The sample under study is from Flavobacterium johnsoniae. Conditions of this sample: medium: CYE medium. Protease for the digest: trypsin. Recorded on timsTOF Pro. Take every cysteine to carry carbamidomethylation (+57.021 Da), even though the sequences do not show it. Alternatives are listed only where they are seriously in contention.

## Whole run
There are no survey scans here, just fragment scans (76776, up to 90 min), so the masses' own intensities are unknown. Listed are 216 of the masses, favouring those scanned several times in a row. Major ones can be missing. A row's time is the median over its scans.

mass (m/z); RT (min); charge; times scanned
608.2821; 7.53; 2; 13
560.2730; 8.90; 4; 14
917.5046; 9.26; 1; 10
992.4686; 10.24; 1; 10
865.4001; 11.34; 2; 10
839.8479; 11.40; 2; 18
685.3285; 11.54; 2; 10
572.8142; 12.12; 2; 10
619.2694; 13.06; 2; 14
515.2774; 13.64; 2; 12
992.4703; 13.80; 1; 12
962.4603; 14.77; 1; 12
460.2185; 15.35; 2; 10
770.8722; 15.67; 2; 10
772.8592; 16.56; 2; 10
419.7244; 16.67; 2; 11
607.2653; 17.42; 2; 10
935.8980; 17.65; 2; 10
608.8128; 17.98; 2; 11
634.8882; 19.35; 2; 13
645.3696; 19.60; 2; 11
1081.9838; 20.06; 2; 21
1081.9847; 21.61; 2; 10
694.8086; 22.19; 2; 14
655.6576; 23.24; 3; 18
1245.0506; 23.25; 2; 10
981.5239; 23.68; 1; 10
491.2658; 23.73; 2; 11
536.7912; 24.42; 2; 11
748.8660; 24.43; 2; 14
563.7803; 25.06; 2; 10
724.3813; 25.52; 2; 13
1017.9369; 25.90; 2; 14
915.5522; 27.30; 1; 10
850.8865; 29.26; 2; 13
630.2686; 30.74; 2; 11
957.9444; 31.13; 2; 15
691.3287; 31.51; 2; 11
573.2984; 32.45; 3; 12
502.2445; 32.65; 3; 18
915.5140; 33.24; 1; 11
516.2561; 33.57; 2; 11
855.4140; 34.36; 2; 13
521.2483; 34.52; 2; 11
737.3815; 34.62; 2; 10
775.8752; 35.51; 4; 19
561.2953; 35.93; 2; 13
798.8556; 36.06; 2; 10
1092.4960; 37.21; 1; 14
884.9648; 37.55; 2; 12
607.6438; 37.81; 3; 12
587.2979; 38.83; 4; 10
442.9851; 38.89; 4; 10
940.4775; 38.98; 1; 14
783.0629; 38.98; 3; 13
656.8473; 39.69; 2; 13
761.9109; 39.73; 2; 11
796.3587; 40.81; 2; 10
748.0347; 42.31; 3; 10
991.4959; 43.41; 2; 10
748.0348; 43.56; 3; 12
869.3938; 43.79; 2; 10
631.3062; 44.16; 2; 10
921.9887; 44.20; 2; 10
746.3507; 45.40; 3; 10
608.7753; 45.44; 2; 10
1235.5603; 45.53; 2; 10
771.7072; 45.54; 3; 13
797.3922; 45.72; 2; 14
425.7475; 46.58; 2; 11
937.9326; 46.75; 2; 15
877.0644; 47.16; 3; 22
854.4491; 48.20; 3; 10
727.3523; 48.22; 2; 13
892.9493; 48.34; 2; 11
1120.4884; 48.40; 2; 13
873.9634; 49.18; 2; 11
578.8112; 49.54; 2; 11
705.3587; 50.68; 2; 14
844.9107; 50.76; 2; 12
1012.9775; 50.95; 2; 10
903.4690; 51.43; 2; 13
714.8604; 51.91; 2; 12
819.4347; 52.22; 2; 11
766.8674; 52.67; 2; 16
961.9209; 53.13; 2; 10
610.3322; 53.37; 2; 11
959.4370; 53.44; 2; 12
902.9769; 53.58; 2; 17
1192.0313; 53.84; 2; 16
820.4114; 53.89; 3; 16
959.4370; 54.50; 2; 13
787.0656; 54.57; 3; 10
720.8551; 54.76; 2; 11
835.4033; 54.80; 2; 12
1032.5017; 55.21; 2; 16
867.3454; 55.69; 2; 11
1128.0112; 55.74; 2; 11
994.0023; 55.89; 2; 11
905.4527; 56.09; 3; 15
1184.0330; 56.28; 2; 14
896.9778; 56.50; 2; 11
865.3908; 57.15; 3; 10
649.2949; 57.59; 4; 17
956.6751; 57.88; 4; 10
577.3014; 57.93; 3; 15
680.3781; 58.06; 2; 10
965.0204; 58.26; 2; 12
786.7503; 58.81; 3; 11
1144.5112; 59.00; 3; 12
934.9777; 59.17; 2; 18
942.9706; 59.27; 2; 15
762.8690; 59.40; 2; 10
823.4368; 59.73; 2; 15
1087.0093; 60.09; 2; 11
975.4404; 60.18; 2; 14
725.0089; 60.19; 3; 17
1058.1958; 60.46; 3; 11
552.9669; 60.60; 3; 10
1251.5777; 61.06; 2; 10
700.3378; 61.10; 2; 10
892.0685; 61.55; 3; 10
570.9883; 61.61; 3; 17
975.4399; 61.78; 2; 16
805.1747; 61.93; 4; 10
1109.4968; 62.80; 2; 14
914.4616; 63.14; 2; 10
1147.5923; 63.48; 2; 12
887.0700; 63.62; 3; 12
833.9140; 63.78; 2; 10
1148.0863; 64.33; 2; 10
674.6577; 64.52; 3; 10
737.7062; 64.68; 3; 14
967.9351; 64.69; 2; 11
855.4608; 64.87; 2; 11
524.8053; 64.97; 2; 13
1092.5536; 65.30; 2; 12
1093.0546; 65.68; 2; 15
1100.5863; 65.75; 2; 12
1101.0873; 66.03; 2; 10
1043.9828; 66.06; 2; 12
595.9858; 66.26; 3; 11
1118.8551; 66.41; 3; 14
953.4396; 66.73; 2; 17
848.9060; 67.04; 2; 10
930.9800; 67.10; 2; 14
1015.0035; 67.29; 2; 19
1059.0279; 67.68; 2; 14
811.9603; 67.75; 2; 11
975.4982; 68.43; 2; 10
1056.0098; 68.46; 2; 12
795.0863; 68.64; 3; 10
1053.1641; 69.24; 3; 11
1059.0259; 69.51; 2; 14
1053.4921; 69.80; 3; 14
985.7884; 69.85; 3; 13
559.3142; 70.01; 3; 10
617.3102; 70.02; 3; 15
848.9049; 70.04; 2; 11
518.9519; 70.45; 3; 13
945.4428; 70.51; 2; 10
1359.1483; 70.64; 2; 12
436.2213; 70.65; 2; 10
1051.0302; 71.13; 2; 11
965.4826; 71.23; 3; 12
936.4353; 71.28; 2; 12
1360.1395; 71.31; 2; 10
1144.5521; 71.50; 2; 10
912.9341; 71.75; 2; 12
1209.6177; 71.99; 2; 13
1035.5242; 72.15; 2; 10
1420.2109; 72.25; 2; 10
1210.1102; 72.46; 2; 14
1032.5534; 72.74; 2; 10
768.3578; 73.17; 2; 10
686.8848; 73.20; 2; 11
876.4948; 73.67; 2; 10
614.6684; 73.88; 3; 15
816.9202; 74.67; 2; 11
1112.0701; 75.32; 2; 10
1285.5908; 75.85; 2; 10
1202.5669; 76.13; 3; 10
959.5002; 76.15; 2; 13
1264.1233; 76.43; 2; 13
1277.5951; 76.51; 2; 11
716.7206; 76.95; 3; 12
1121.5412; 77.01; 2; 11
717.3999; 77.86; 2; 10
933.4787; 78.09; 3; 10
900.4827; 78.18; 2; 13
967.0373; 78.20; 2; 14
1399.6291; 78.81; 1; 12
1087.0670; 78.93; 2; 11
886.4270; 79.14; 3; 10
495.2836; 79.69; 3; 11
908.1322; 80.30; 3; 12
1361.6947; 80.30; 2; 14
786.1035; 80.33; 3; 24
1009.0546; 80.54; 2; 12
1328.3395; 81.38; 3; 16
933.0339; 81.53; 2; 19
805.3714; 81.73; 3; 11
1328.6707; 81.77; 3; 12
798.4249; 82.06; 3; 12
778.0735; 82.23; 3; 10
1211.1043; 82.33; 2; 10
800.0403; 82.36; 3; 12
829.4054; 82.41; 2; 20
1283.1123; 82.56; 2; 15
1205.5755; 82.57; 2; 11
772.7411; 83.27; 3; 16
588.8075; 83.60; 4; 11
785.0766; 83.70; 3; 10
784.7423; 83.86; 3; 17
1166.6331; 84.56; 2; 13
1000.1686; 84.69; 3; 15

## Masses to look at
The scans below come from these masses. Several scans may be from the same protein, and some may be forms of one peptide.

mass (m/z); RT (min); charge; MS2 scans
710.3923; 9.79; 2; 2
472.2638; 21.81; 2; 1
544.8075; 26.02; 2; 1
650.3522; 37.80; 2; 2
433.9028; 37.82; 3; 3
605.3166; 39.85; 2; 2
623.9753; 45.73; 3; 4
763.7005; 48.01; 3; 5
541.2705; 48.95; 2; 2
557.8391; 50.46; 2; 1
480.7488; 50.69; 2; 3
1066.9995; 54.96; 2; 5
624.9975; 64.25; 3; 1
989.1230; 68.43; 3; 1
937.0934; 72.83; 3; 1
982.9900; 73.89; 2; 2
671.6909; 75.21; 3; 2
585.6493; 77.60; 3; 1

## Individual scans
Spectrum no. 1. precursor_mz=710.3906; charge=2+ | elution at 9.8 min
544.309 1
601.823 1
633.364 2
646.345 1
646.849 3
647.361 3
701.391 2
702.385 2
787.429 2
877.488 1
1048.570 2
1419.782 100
Peptide call: KKDATGSVSQISAK
How sure: 90%
Marked peaks:
mz,ion
1048.570,y11
646.345,y13^2
544.309,b5
787.429,b8
601.823,b12^2
701.391,precursor-18^2
1419.782,precursor

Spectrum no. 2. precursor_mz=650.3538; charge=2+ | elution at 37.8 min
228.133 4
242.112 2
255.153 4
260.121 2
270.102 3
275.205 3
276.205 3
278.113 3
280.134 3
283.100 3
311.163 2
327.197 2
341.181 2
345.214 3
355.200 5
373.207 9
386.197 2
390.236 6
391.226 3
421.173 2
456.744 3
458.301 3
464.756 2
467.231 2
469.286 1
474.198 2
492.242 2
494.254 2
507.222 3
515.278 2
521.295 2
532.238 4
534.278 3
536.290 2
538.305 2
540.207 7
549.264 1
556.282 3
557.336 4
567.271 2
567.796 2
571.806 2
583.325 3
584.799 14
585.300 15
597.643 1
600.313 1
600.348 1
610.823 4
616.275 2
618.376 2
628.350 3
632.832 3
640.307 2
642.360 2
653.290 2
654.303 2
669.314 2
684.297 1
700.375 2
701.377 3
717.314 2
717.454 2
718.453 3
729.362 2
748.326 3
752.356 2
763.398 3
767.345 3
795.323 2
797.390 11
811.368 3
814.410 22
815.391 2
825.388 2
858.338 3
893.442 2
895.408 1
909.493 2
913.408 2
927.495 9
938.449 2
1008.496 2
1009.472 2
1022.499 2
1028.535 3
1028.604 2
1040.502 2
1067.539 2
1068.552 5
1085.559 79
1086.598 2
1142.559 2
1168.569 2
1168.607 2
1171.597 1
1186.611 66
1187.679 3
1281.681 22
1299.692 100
Peptide call: ITGTLNYFDKK
How sure: 50%
Next best: ITGTINYFDKK 50%
Marked peaks, taking the likeliest candidate:
mz,ion
275.205,y2
390.236,y3
700.375,y5
814.410,y6
927.495,y7
1028.535,y8
1085.559,y9
1186.611,y10
373.207,b4
763.398,b7
797.390,y6-17
909.493,y7-18
1067.539,y9-18
1068.552,y9-17
534.278,y9-18^2
1168.607,y10-18
584.799,y10-18^2
585.300,y10-17^2
355.200,b4-18
893.442,b8-17
345.214,a4
1299.692,precursor
228.133,int LN
278.113,int NY
492.242,int TLNY
540.207,int NYFD

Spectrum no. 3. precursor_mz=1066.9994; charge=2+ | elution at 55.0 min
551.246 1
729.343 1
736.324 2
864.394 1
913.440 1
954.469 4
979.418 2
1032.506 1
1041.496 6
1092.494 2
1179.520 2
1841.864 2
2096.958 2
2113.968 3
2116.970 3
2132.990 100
Peptide call: AGYGTTGQQDISPQYDYLR
How sure: 90%
Marked peaks:
mz,ion
729.343,y5
954.469,y7
1041.496,y8
1841.864,y16
551.246,b6
736.324,b8
864.394,b9
979.418,b10
1092.494,b11
1179.520,b12
2132.990,precursor

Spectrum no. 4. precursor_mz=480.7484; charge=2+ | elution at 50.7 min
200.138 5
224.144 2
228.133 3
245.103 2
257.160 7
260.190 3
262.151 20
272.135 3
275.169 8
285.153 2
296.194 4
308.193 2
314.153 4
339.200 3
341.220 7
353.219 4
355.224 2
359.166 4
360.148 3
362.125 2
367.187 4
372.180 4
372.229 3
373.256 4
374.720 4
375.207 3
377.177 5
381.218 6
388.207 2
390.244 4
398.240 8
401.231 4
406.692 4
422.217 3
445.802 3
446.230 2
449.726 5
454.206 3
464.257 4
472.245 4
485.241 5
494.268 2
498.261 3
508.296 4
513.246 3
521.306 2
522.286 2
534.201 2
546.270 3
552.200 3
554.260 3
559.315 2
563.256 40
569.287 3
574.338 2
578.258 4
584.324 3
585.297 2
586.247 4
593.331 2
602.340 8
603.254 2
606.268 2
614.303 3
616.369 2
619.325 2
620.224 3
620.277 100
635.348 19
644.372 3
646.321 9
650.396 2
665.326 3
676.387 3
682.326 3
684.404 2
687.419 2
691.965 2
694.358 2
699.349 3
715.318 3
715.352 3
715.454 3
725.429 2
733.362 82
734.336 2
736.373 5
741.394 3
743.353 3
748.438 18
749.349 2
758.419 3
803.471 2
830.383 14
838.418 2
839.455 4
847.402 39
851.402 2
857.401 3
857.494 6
Peptide call: LNLGWDSR
How sure: 99%
Marked peaks:
mz,ion
262.151,y2
377.177,y3
563.256,y4
620.277,y5
733.362,y6
367.187,y6^2
847.402,y7
228.133,b2
341.220,b3
398.240,b4
584.324,b5
699.349,b6
359.166,y3-18
360.148,y3-17
603.254,y5-17
715.352,y6-18
830.383,y7-17
381.218,b4-17
682.326,b6-17
200.138,a2

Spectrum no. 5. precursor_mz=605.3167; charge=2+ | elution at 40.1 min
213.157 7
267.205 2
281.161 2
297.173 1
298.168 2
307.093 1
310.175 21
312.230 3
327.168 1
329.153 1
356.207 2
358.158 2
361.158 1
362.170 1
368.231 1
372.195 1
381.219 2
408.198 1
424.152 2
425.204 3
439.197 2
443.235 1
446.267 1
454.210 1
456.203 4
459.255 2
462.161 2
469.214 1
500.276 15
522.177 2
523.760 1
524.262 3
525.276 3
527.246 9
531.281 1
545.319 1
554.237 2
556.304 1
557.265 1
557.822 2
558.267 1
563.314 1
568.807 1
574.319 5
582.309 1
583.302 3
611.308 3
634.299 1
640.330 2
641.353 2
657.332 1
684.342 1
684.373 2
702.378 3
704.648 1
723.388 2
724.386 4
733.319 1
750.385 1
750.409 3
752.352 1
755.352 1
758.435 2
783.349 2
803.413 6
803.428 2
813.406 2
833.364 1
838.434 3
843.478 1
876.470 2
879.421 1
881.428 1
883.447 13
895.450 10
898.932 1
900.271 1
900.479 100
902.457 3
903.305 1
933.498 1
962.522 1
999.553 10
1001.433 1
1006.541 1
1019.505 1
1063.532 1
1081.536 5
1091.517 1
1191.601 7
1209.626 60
Peptide call: KWGNISVDYK
How sure: 99%
Marked peaks:
mz,ion
310.175,y2
425.204,y3
524.262,y4
611.308,y5
724.386,y6
838.434,y7
895.450,y8
1081.536,y9
1063.532,b9
297.173,b2-18
469.214,b4-17
582.309,b5-17
883.447,b8-17
523.760,b9-17^2
1209.626,precursor

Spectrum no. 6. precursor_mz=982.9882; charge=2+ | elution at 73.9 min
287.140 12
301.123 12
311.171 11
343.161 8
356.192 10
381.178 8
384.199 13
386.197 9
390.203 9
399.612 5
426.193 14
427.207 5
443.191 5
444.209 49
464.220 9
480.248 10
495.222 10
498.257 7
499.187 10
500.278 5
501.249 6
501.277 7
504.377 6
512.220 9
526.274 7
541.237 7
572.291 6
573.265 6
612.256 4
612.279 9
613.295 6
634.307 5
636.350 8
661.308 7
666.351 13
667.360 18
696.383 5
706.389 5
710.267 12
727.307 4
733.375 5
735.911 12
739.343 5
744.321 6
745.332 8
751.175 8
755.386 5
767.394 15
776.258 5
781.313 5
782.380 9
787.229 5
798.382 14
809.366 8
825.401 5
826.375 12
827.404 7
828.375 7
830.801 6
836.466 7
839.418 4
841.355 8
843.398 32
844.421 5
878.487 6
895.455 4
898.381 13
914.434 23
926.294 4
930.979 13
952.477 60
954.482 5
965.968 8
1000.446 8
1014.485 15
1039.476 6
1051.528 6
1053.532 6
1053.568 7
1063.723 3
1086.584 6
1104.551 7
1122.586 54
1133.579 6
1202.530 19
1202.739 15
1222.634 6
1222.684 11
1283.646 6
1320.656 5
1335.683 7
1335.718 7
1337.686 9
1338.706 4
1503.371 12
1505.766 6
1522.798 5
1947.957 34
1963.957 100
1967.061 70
Peptide call: DNLTWNVAVNATYLDQK
How sure: 99%
Marked peaks:
mz,ion
390.203,y3
666.351,y5
767.394,y6
952.477,y8
1051.528,y9
526.274,y9^2
1122.586,y10
1335.683,y12
343.161,b3
444.209,b4
744.321,b6
843.398,b7
914.434,b8
1104.551,y10-18
426.193,b4-18
612.279,b5-18
727.307,b6-17
825.401,b7-18
826.375,b7-17
356.192,int AVNA
501.249,int TWNV

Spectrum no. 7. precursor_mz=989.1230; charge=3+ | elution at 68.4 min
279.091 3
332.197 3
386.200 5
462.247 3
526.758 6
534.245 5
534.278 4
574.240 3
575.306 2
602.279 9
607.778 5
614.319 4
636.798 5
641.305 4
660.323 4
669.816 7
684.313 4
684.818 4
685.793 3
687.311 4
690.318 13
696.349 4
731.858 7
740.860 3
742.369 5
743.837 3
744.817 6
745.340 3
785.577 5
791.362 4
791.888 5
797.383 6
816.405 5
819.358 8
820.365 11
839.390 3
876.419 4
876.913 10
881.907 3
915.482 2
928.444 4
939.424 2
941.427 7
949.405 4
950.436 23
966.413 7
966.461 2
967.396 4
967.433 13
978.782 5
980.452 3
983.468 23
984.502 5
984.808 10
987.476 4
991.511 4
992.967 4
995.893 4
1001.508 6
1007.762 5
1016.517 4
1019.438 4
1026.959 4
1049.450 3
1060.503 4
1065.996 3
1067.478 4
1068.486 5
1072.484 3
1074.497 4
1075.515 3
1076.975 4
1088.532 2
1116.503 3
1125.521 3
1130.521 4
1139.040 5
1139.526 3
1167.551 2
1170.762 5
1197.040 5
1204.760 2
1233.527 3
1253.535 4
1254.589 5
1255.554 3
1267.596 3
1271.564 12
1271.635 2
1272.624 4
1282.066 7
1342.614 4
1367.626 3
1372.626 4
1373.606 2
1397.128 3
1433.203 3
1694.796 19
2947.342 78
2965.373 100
Peptide call: RQTDLSNVSSDYLNTGFTFEDNGTQR
How sure: 90%
Marked peaks:
mz,ion
690.318,y6
819.358,y7
966.413,y8
1067.478,y9
534.245,y9^2
607.778,y10^2
1271.564,y11
1372.626,y12
743.837,y13^2
881.907,y15^2
939.424,y16^2
614.319,b5
1001.508,b9
1088.532,b10
602.279,b11^2
797.383,b14^2
1694.796,b15
876.419,b16^2
949.405,y8-17
1049.450,y9-18
1253.535,y11-18
791.362,y14-18^2
1282.066,y23-17^2
731.858,b13-17^2
839.390,b15-17^2
941.427,b17-17^2
2965.373,precursor
1068.486,y9 13C

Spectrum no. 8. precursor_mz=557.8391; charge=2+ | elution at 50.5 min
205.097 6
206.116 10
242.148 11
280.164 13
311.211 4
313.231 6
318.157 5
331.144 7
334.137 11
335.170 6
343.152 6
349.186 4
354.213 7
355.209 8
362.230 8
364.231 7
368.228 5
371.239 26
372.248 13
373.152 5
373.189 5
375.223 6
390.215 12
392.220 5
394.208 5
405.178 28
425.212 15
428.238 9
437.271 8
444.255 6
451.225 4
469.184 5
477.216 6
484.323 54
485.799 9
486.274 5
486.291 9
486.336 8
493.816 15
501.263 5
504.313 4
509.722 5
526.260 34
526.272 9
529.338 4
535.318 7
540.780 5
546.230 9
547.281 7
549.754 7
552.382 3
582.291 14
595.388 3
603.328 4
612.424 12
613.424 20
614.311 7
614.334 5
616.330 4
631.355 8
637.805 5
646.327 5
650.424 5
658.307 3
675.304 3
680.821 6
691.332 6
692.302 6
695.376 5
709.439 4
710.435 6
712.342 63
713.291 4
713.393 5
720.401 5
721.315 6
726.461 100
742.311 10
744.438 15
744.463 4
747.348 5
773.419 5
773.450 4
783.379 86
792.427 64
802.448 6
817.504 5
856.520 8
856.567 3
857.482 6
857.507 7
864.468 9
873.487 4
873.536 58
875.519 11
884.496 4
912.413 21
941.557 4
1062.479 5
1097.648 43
Peptide call: GALFNKLPVR
How sure: 99%
Marked peaks:
mz,ion
371.239,y3
484.323,y4
612.424,y5
726.461,y6
873.536,y7
437.271,y7^2
493.816,y8^2
529.338,y9^2
242.148,b3
631.355,b6
744.438,b7
354.213,y3-17
595.388,y5-17
709.439,y6-17
856.520,y7-17
614.334,b6-17
390.215,int FNK

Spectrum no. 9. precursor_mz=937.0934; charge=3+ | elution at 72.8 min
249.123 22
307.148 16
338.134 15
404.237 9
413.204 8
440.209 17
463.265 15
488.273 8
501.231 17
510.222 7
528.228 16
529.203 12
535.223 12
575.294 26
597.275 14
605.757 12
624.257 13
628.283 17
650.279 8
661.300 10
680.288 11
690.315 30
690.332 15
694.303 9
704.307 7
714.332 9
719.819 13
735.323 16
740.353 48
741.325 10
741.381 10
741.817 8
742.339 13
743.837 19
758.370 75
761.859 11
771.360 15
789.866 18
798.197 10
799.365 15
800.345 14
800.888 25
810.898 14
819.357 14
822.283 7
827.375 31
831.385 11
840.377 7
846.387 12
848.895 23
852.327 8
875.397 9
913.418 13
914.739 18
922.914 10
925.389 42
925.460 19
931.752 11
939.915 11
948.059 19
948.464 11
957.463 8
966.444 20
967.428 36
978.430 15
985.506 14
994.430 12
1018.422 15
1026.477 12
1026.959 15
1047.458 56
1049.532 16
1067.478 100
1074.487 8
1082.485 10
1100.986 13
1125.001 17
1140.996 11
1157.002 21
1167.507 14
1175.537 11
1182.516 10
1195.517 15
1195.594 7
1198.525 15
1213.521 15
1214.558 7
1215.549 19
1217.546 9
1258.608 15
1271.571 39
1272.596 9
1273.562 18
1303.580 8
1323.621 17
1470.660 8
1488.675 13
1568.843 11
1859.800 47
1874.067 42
Relative to scan 7, the neutral mass is about 156.09 Da lighter. Recurring here: that scan's y6, y7, y9, y11 and y13^2.
Peptide call: QTDLSNVSSDYLNTGFTFEDNGTQR
How sure: 90%
Marked peaks:
mz,ion
575.294,y5
690.315,y6
819.357,y7
966.444,y8
1067.478,y9
1214.558,y10
1271.571,y11
743.837,y13^2
758.370,b7
1047.458,b10
1323.621,b12
735.323,y13-17^2
1859.800,y16-18
1167.507,y21-18^2
440.209,b4-18
528.228,b5-17
740.353,b7-18
827.375,b8-18

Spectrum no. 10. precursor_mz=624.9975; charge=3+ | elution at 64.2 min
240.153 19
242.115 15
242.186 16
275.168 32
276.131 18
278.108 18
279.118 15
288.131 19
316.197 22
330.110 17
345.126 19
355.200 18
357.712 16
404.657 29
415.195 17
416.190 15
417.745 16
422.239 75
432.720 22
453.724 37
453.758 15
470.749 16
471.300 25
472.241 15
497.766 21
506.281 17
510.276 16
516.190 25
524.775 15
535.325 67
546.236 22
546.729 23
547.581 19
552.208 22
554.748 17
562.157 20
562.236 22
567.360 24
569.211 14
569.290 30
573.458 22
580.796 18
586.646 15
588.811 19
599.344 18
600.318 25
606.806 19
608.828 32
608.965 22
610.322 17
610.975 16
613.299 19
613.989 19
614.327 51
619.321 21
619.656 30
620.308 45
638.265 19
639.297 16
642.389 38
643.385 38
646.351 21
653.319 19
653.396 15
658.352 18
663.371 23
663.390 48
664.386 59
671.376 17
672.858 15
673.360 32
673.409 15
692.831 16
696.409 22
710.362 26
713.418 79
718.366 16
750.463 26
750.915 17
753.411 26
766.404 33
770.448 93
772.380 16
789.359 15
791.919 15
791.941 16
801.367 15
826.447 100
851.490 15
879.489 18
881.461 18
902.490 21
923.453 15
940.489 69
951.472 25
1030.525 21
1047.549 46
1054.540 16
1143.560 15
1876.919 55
Peptide call: LKLDATAGYNYQLFQK
How sure: 99%
Marked peaks:
mz,ion
275.168,y2
422.239,y3
535.325,y4
663.390,y5
826.447,y6
940.489,y7
470.749,y7^2
580.796,y9^2
242.186,b2
642.389,b6
713.418,b7
770.448,b8
1047.549,b10
646.351,y5-17
923.453,y7-17
1143.560,y9-17
753.411,b8-17
1030.525,b10-17
619.321,precursor-17^3
619.656,precursor-17^3 13C

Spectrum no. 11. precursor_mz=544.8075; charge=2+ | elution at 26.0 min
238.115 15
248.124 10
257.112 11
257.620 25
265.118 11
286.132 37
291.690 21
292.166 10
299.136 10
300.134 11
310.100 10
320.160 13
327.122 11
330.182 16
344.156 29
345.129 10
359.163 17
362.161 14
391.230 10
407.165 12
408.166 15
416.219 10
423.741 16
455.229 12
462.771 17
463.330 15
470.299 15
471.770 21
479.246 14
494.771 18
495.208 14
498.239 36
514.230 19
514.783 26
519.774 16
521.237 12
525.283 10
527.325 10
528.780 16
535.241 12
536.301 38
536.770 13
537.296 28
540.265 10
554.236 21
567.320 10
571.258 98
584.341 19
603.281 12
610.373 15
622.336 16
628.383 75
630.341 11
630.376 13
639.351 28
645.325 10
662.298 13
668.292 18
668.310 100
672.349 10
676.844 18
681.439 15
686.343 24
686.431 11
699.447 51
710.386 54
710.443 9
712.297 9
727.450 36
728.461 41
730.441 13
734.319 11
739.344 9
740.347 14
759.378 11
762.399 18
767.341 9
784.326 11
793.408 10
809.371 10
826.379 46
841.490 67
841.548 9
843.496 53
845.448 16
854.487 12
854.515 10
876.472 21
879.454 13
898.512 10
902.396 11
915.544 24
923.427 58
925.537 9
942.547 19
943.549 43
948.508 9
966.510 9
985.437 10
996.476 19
Peptide call: RVTLGTVNTQ
How sure: 95%
Marked peaks:
mz,ion
248.124,y2
362.161,y3
527.325,b5
628.383,b6
727.450,b7
841.490,b8
942.547,b9
471.770,b9^2
344.156,y3-18
610.373,b6-18
462.771,b9-18^2
699.447,a7
536.301,precursor-17^2

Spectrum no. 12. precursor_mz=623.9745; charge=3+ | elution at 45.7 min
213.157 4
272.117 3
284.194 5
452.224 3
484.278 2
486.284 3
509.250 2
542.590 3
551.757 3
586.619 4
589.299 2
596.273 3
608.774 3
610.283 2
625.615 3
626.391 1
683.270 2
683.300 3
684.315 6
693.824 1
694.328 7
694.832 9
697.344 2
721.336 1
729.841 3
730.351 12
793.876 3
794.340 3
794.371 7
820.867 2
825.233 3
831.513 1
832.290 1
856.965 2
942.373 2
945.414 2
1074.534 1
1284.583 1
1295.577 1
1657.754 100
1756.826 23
Peptide call: IVAEAGIDRFDSSGYNR
How sure: 99%
Marked peaks:
mz,ion
452.224,y3
509.250,y4
596.273,y5
683.300,y6
945.414,y8
608.774,y10^2
693.824,y12^2
793.876,y14^2
1657.754,y15
1756.826,y16
213.157,b2
284.194,b3
484.278,b5
820.867,y15-17^2

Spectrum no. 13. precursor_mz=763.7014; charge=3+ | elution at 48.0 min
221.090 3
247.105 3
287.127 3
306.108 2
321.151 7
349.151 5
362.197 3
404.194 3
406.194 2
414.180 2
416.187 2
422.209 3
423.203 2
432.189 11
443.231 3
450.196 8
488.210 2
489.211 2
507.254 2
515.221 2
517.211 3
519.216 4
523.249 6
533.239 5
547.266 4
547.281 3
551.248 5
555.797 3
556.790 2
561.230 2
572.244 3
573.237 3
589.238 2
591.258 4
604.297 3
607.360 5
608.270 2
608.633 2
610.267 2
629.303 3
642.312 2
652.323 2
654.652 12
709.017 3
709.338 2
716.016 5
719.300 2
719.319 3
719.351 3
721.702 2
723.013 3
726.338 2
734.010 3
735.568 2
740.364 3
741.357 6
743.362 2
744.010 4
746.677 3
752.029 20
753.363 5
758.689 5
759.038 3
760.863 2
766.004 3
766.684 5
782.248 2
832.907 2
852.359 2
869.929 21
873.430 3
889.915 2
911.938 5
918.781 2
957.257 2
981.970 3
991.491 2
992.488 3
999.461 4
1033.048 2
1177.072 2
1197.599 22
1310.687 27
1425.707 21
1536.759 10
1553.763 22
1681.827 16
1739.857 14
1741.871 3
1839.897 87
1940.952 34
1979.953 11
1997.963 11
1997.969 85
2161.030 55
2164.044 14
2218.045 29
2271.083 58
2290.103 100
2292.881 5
Relative to scan 3, this peptide measures about 156.10 Da heavier. Recurring here: that scan's b6. Moved by the same mass: scan 3's y8 to 1197.599 (y9 here), y16 to 1997.969 (y17 here).
Peptide call: AGYGTTGQQDISPQYDYLRR
How sure: 99%
Marked peaks:
mz,ion
607.360,y4
443.231,y6^2
507.254,y7^2
555.797,y8^2
1197.599,y9
1310.687,y10
1425.707,y11
1553.763,y12
1681.827,y13
869.929,y14^2
1839.897,y15
1940.952,y16
1997.969,y17
2161.030,y18
2218.045,y19
349.151,b4
450.196,b5
551.248,b6
608.270,b7
547.281,y8-17^2
1536.759,y12-17
832.907,y13-17^2
911.938,y15-17^2
1979.953,y17-18
432.189,b5-18
533.239,b6-18
719.300,b8-17
523.249,a6
221.090,int GY

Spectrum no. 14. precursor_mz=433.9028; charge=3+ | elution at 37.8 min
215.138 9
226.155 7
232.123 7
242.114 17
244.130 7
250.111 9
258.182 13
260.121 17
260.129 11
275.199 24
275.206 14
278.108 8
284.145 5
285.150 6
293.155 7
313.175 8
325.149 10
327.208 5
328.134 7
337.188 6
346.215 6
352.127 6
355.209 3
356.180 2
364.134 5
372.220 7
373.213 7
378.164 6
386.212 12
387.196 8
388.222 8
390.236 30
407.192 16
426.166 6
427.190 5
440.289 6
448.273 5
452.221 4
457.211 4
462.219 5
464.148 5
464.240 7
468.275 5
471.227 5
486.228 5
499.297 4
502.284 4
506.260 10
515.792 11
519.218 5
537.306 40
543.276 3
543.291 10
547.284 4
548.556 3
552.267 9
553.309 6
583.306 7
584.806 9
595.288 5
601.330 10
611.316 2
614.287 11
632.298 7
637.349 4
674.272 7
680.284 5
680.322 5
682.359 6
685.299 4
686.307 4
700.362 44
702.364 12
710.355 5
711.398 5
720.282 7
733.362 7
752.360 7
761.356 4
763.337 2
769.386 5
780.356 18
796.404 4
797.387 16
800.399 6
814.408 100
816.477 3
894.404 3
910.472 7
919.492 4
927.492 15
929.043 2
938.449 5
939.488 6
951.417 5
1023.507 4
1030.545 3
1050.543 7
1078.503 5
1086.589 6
Peptide call: ITGTLNYFDKK
How sure: 50%
Next best: ITGTINYFDKK 50%
Marked peaks, taking the likeliest candidate:
mz,ion
275.206,y2
390.236,y3
537.306,y4
700.362,y5
814.408,y6
927.492,y7
543.291,y9^2
215.138,b2
373.213,b4
910.472,b8
258.182,y2-17
372.220,y3-18
682.359,y5-18
796.404,y6-18
797.387,y6-17
506.260,y8-17^2
584.806,y10-18^2
468.275,b5-18
583.306,b6-17
244.130,int DK
426.166,int YFD

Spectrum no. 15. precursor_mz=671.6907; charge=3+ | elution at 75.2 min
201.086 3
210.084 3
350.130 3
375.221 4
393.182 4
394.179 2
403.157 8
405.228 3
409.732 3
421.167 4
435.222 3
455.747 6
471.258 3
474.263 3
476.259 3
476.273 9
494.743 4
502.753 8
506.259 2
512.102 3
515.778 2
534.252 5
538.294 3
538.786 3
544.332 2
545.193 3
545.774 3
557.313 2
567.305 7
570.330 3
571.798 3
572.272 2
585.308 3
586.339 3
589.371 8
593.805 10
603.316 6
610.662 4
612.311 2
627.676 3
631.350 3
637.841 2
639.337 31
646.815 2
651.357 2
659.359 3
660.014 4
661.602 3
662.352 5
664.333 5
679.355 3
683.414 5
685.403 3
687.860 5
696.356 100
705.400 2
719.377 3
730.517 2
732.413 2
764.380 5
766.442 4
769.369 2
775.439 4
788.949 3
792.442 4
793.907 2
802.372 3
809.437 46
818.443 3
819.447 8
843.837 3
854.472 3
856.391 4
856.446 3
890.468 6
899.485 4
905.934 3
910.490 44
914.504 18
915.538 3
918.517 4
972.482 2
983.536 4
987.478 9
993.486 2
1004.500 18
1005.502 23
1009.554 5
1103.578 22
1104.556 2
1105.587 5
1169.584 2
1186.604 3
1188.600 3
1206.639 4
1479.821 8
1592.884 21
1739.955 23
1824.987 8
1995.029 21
Peptide call: DASFIKLDNVTLGYTLDK
How sure: 99%
Marked peaks:
mz,ion
375.221,y3
476.273,y4
639.337,y5
696.356,y6
809.437,y7
405.228,y7^2
910.490,y8
455.747,y8^2
1009.554,y9
1479.821,y13
1592.884,y14
1739.955,y15
421.167,b4
534.252,b5
662.352,b6
775.439,b7
890.468,b8
1004.500,b9
502.753,b9^2
1103.578,b10
659.359,b12^2
687.860,b13^2
1105.587,y10-18
403.157,b4-18
987.478,b9-17
1186.604,b11-18
593.805,b11-18^2
679.355,b13-17^2
506.259,a5
435.222,int TLGY
471.258,int KLDN

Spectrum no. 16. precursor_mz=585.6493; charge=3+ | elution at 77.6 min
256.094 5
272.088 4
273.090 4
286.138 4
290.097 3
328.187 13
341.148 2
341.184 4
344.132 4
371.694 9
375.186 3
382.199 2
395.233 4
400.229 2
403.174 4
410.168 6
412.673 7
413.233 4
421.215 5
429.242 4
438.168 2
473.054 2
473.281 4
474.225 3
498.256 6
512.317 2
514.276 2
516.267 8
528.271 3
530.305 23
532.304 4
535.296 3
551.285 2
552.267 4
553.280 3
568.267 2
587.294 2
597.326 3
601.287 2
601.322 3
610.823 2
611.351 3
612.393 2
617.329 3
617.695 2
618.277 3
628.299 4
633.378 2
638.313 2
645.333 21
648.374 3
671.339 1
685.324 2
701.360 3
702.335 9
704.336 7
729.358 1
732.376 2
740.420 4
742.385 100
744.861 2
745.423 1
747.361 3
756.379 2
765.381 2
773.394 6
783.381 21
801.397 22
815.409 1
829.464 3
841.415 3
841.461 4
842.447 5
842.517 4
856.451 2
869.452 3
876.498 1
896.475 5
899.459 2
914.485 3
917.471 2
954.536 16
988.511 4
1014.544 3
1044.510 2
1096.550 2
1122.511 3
Peptide call: SSDLLADVLVPDGANLR
How sure: 99%
Marked peaks:
mz,ion
473.281,y4
530.305,y5
645.333,y6
742.385,y7
371.694,y7^2
841.461,y8
954.536,y9
290.097,b3
403.174,b4
516.267,b5
587.294,b6
702.335,b7
801.397,b8
914.485,b9
628.299,y6-17
272.088,b3-18
498.256,b5-18
783.381,b8-18
896.475,b9-18
375.186,a4
286.138,int ADV
328.187,int DVL
341.148,int PDGA

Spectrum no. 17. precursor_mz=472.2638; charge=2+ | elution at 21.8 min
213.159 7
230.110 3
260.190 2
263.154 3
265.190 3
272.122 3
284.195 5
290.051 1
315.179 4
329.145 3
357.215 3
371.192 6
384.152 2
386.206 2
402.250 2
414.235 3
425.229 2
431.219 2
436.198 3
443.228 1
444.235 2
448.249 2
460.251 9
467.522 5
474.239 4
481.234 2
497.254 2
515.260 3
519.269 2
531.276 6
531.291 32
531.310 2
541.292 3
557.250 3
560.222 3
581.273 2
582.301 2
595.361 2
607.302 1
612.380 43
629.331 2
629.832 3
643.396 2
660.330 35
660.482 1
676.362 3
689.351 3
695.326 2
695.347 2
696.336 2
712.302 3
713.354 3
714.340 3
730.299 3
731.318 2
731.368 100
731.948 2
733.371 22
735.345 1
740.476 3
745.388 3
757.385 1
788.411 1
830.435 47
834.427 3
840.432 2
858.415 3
Against scan 12, the neutral mass is about 926.39 Da lighter. Shared peaks include scan 12's b2 and b3. Moved by the same mass: scan 12's y15 to 731.368 (y7 here), y16 to 830.435 (y8 here).
Peptide call: IVAEAGIDR
How sure: 99%
Marked peaks:
mz,ion
460.251,y4
531.291,y5
660.330,y6
731.368,y7
830.435,y8
213.159,b2
284.195,b3
541.292,b6
386.206,y3-17
443.228,y4-17
713.354,y7-18
714.340,y7-17
272.122,int AEA
329.145,int AEAG
371.192,int VAEA

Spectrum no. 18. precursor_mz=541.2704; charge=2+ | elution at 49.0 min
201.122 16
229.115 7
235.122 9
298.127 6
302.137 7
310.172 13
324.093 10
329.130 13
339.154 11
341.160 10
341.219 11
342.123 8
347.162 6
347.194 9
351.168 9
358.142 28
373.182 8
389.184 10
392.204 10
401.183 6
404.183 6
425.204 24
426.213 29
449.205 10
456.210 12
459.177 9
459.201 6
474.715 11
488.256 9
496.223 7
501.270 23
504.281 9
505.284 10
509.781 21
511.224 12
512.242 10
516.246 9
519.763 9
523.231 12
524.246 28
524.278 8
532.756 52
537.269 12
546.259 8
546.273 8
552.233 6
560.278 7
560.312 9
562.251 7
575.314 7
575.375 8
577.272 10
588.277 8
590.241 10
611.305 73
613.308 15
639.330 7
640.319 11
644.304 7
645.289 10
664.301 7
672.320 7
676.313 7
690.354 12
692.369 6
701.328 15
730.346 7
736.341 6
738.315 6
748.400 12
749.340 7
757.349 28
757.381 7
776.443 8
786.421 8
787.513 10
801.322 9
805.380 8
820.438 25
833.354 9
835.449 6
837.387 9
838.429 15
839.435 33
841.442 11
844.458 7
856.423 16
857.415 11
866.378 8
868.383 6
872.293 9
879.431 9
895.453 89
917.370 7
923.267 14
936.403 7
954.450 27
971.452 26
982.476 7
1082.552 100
Compared with scan 5, this peptide measures about 128.09 Da lighter. The peaks in common include that scan's y2, y3, y5, y7 and y8.
Peptide call: WGNISVDYK
How sure: 99%
Marked peaks:
mz,ion
310.172,y2
425.204,y3
524.278,y4
611.305,y5
838.429,y7
895.453,y8
639.330,b6-18
640.319,b6-17
532.756,precursor-17^2
302.137,int SVD

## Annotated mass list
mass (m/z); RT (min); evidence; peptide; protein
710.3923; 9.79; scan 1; KKDATGSVSQISAK; SusC-like TonB-dependent receptor (A5FK31)
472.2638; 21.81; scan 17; IVAEAGIDR; SusC-like TonB-dependent receptor (A5FK31)
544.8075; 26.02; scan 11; RVTLGTVNTQ; SusC-like TonB-dependent receptor (A5FK31)
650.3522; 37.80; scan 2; ITGTLNYFDKK (I or L uncertain); SusC-like TonB-dependent receptor (A5FK31)
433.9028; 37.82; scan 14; ITGTLNYFDKK (I or L uncertain); SusC-like TonB-dependent receptor (A5FK31)
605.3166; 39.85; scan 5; KWGNISVDYK; SusC-like TonB-dependent receptor (A5FK31)
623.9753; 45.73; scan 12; IVAEAGIDRFDSSGYNR; SusC-like TonB-dependent receptor (A5FK31)
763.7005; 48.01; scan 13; AGYGTTGQQDISPQYDYLRR; SusC-like TonB-dependent receptor (A5FK31)
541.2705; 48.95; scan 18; WGNISVDYK; SusC-like TonB-dependent receptor (A5FK31)
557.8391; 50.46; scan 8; GALFNKLPVR; SusC-like TonB-dependent receptor (A5FK31)
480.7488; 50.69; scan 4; LNLGWDSR; SusC-like TonB-dependent receptor (A5FK31)
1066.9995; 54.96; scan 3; AGYGTTGQQDISPQYDYLR; SusC-like TonB-dependent receptor (A5FK31)
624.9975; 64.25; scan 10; LKLDATAGYNYQLFQK; SusC-like TonB-dependent receptor (A5FK31)
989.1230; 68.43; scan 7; RQTDLSNVSSDYLNTGFTFEDNGTQR; SusC-like TonB-dependent receptor (A5FK31)
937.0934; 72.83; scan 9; QTDLSNVSSDYLNTGFTFEDNGTQR; SusC-like TonB-dependent receptor (A5FK31)
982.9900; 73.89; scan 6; DNLTWNVAVNATYLDQK; SusC-like TonB-dependent receptor (A5FK31)
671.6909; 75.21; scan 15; DASFIKLDNVTLGYTLDK; SusC-like TonB-dependent receptor (A5FK31)
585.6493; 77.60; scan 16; SSDLLADVLVPDGANLR; SusC-like TonB-dependent receptor (A5FK31)

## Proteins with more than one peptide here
- Scans 1, 2, 3, 4, 5, 6, 7, 8, 9, 10, 11, 12, 13, 14, 15, 16, 17 and 18: 17 peptides of SusC-like TonB-dependent receptor (Fjoh_1405, A5FK31). These scans cover residues 116-129, 310-319, 432-441, 450-466, 516-531, 565-572, 624-652, 693-720, 747-763, 889-914 and 923-940 of its 993 residues.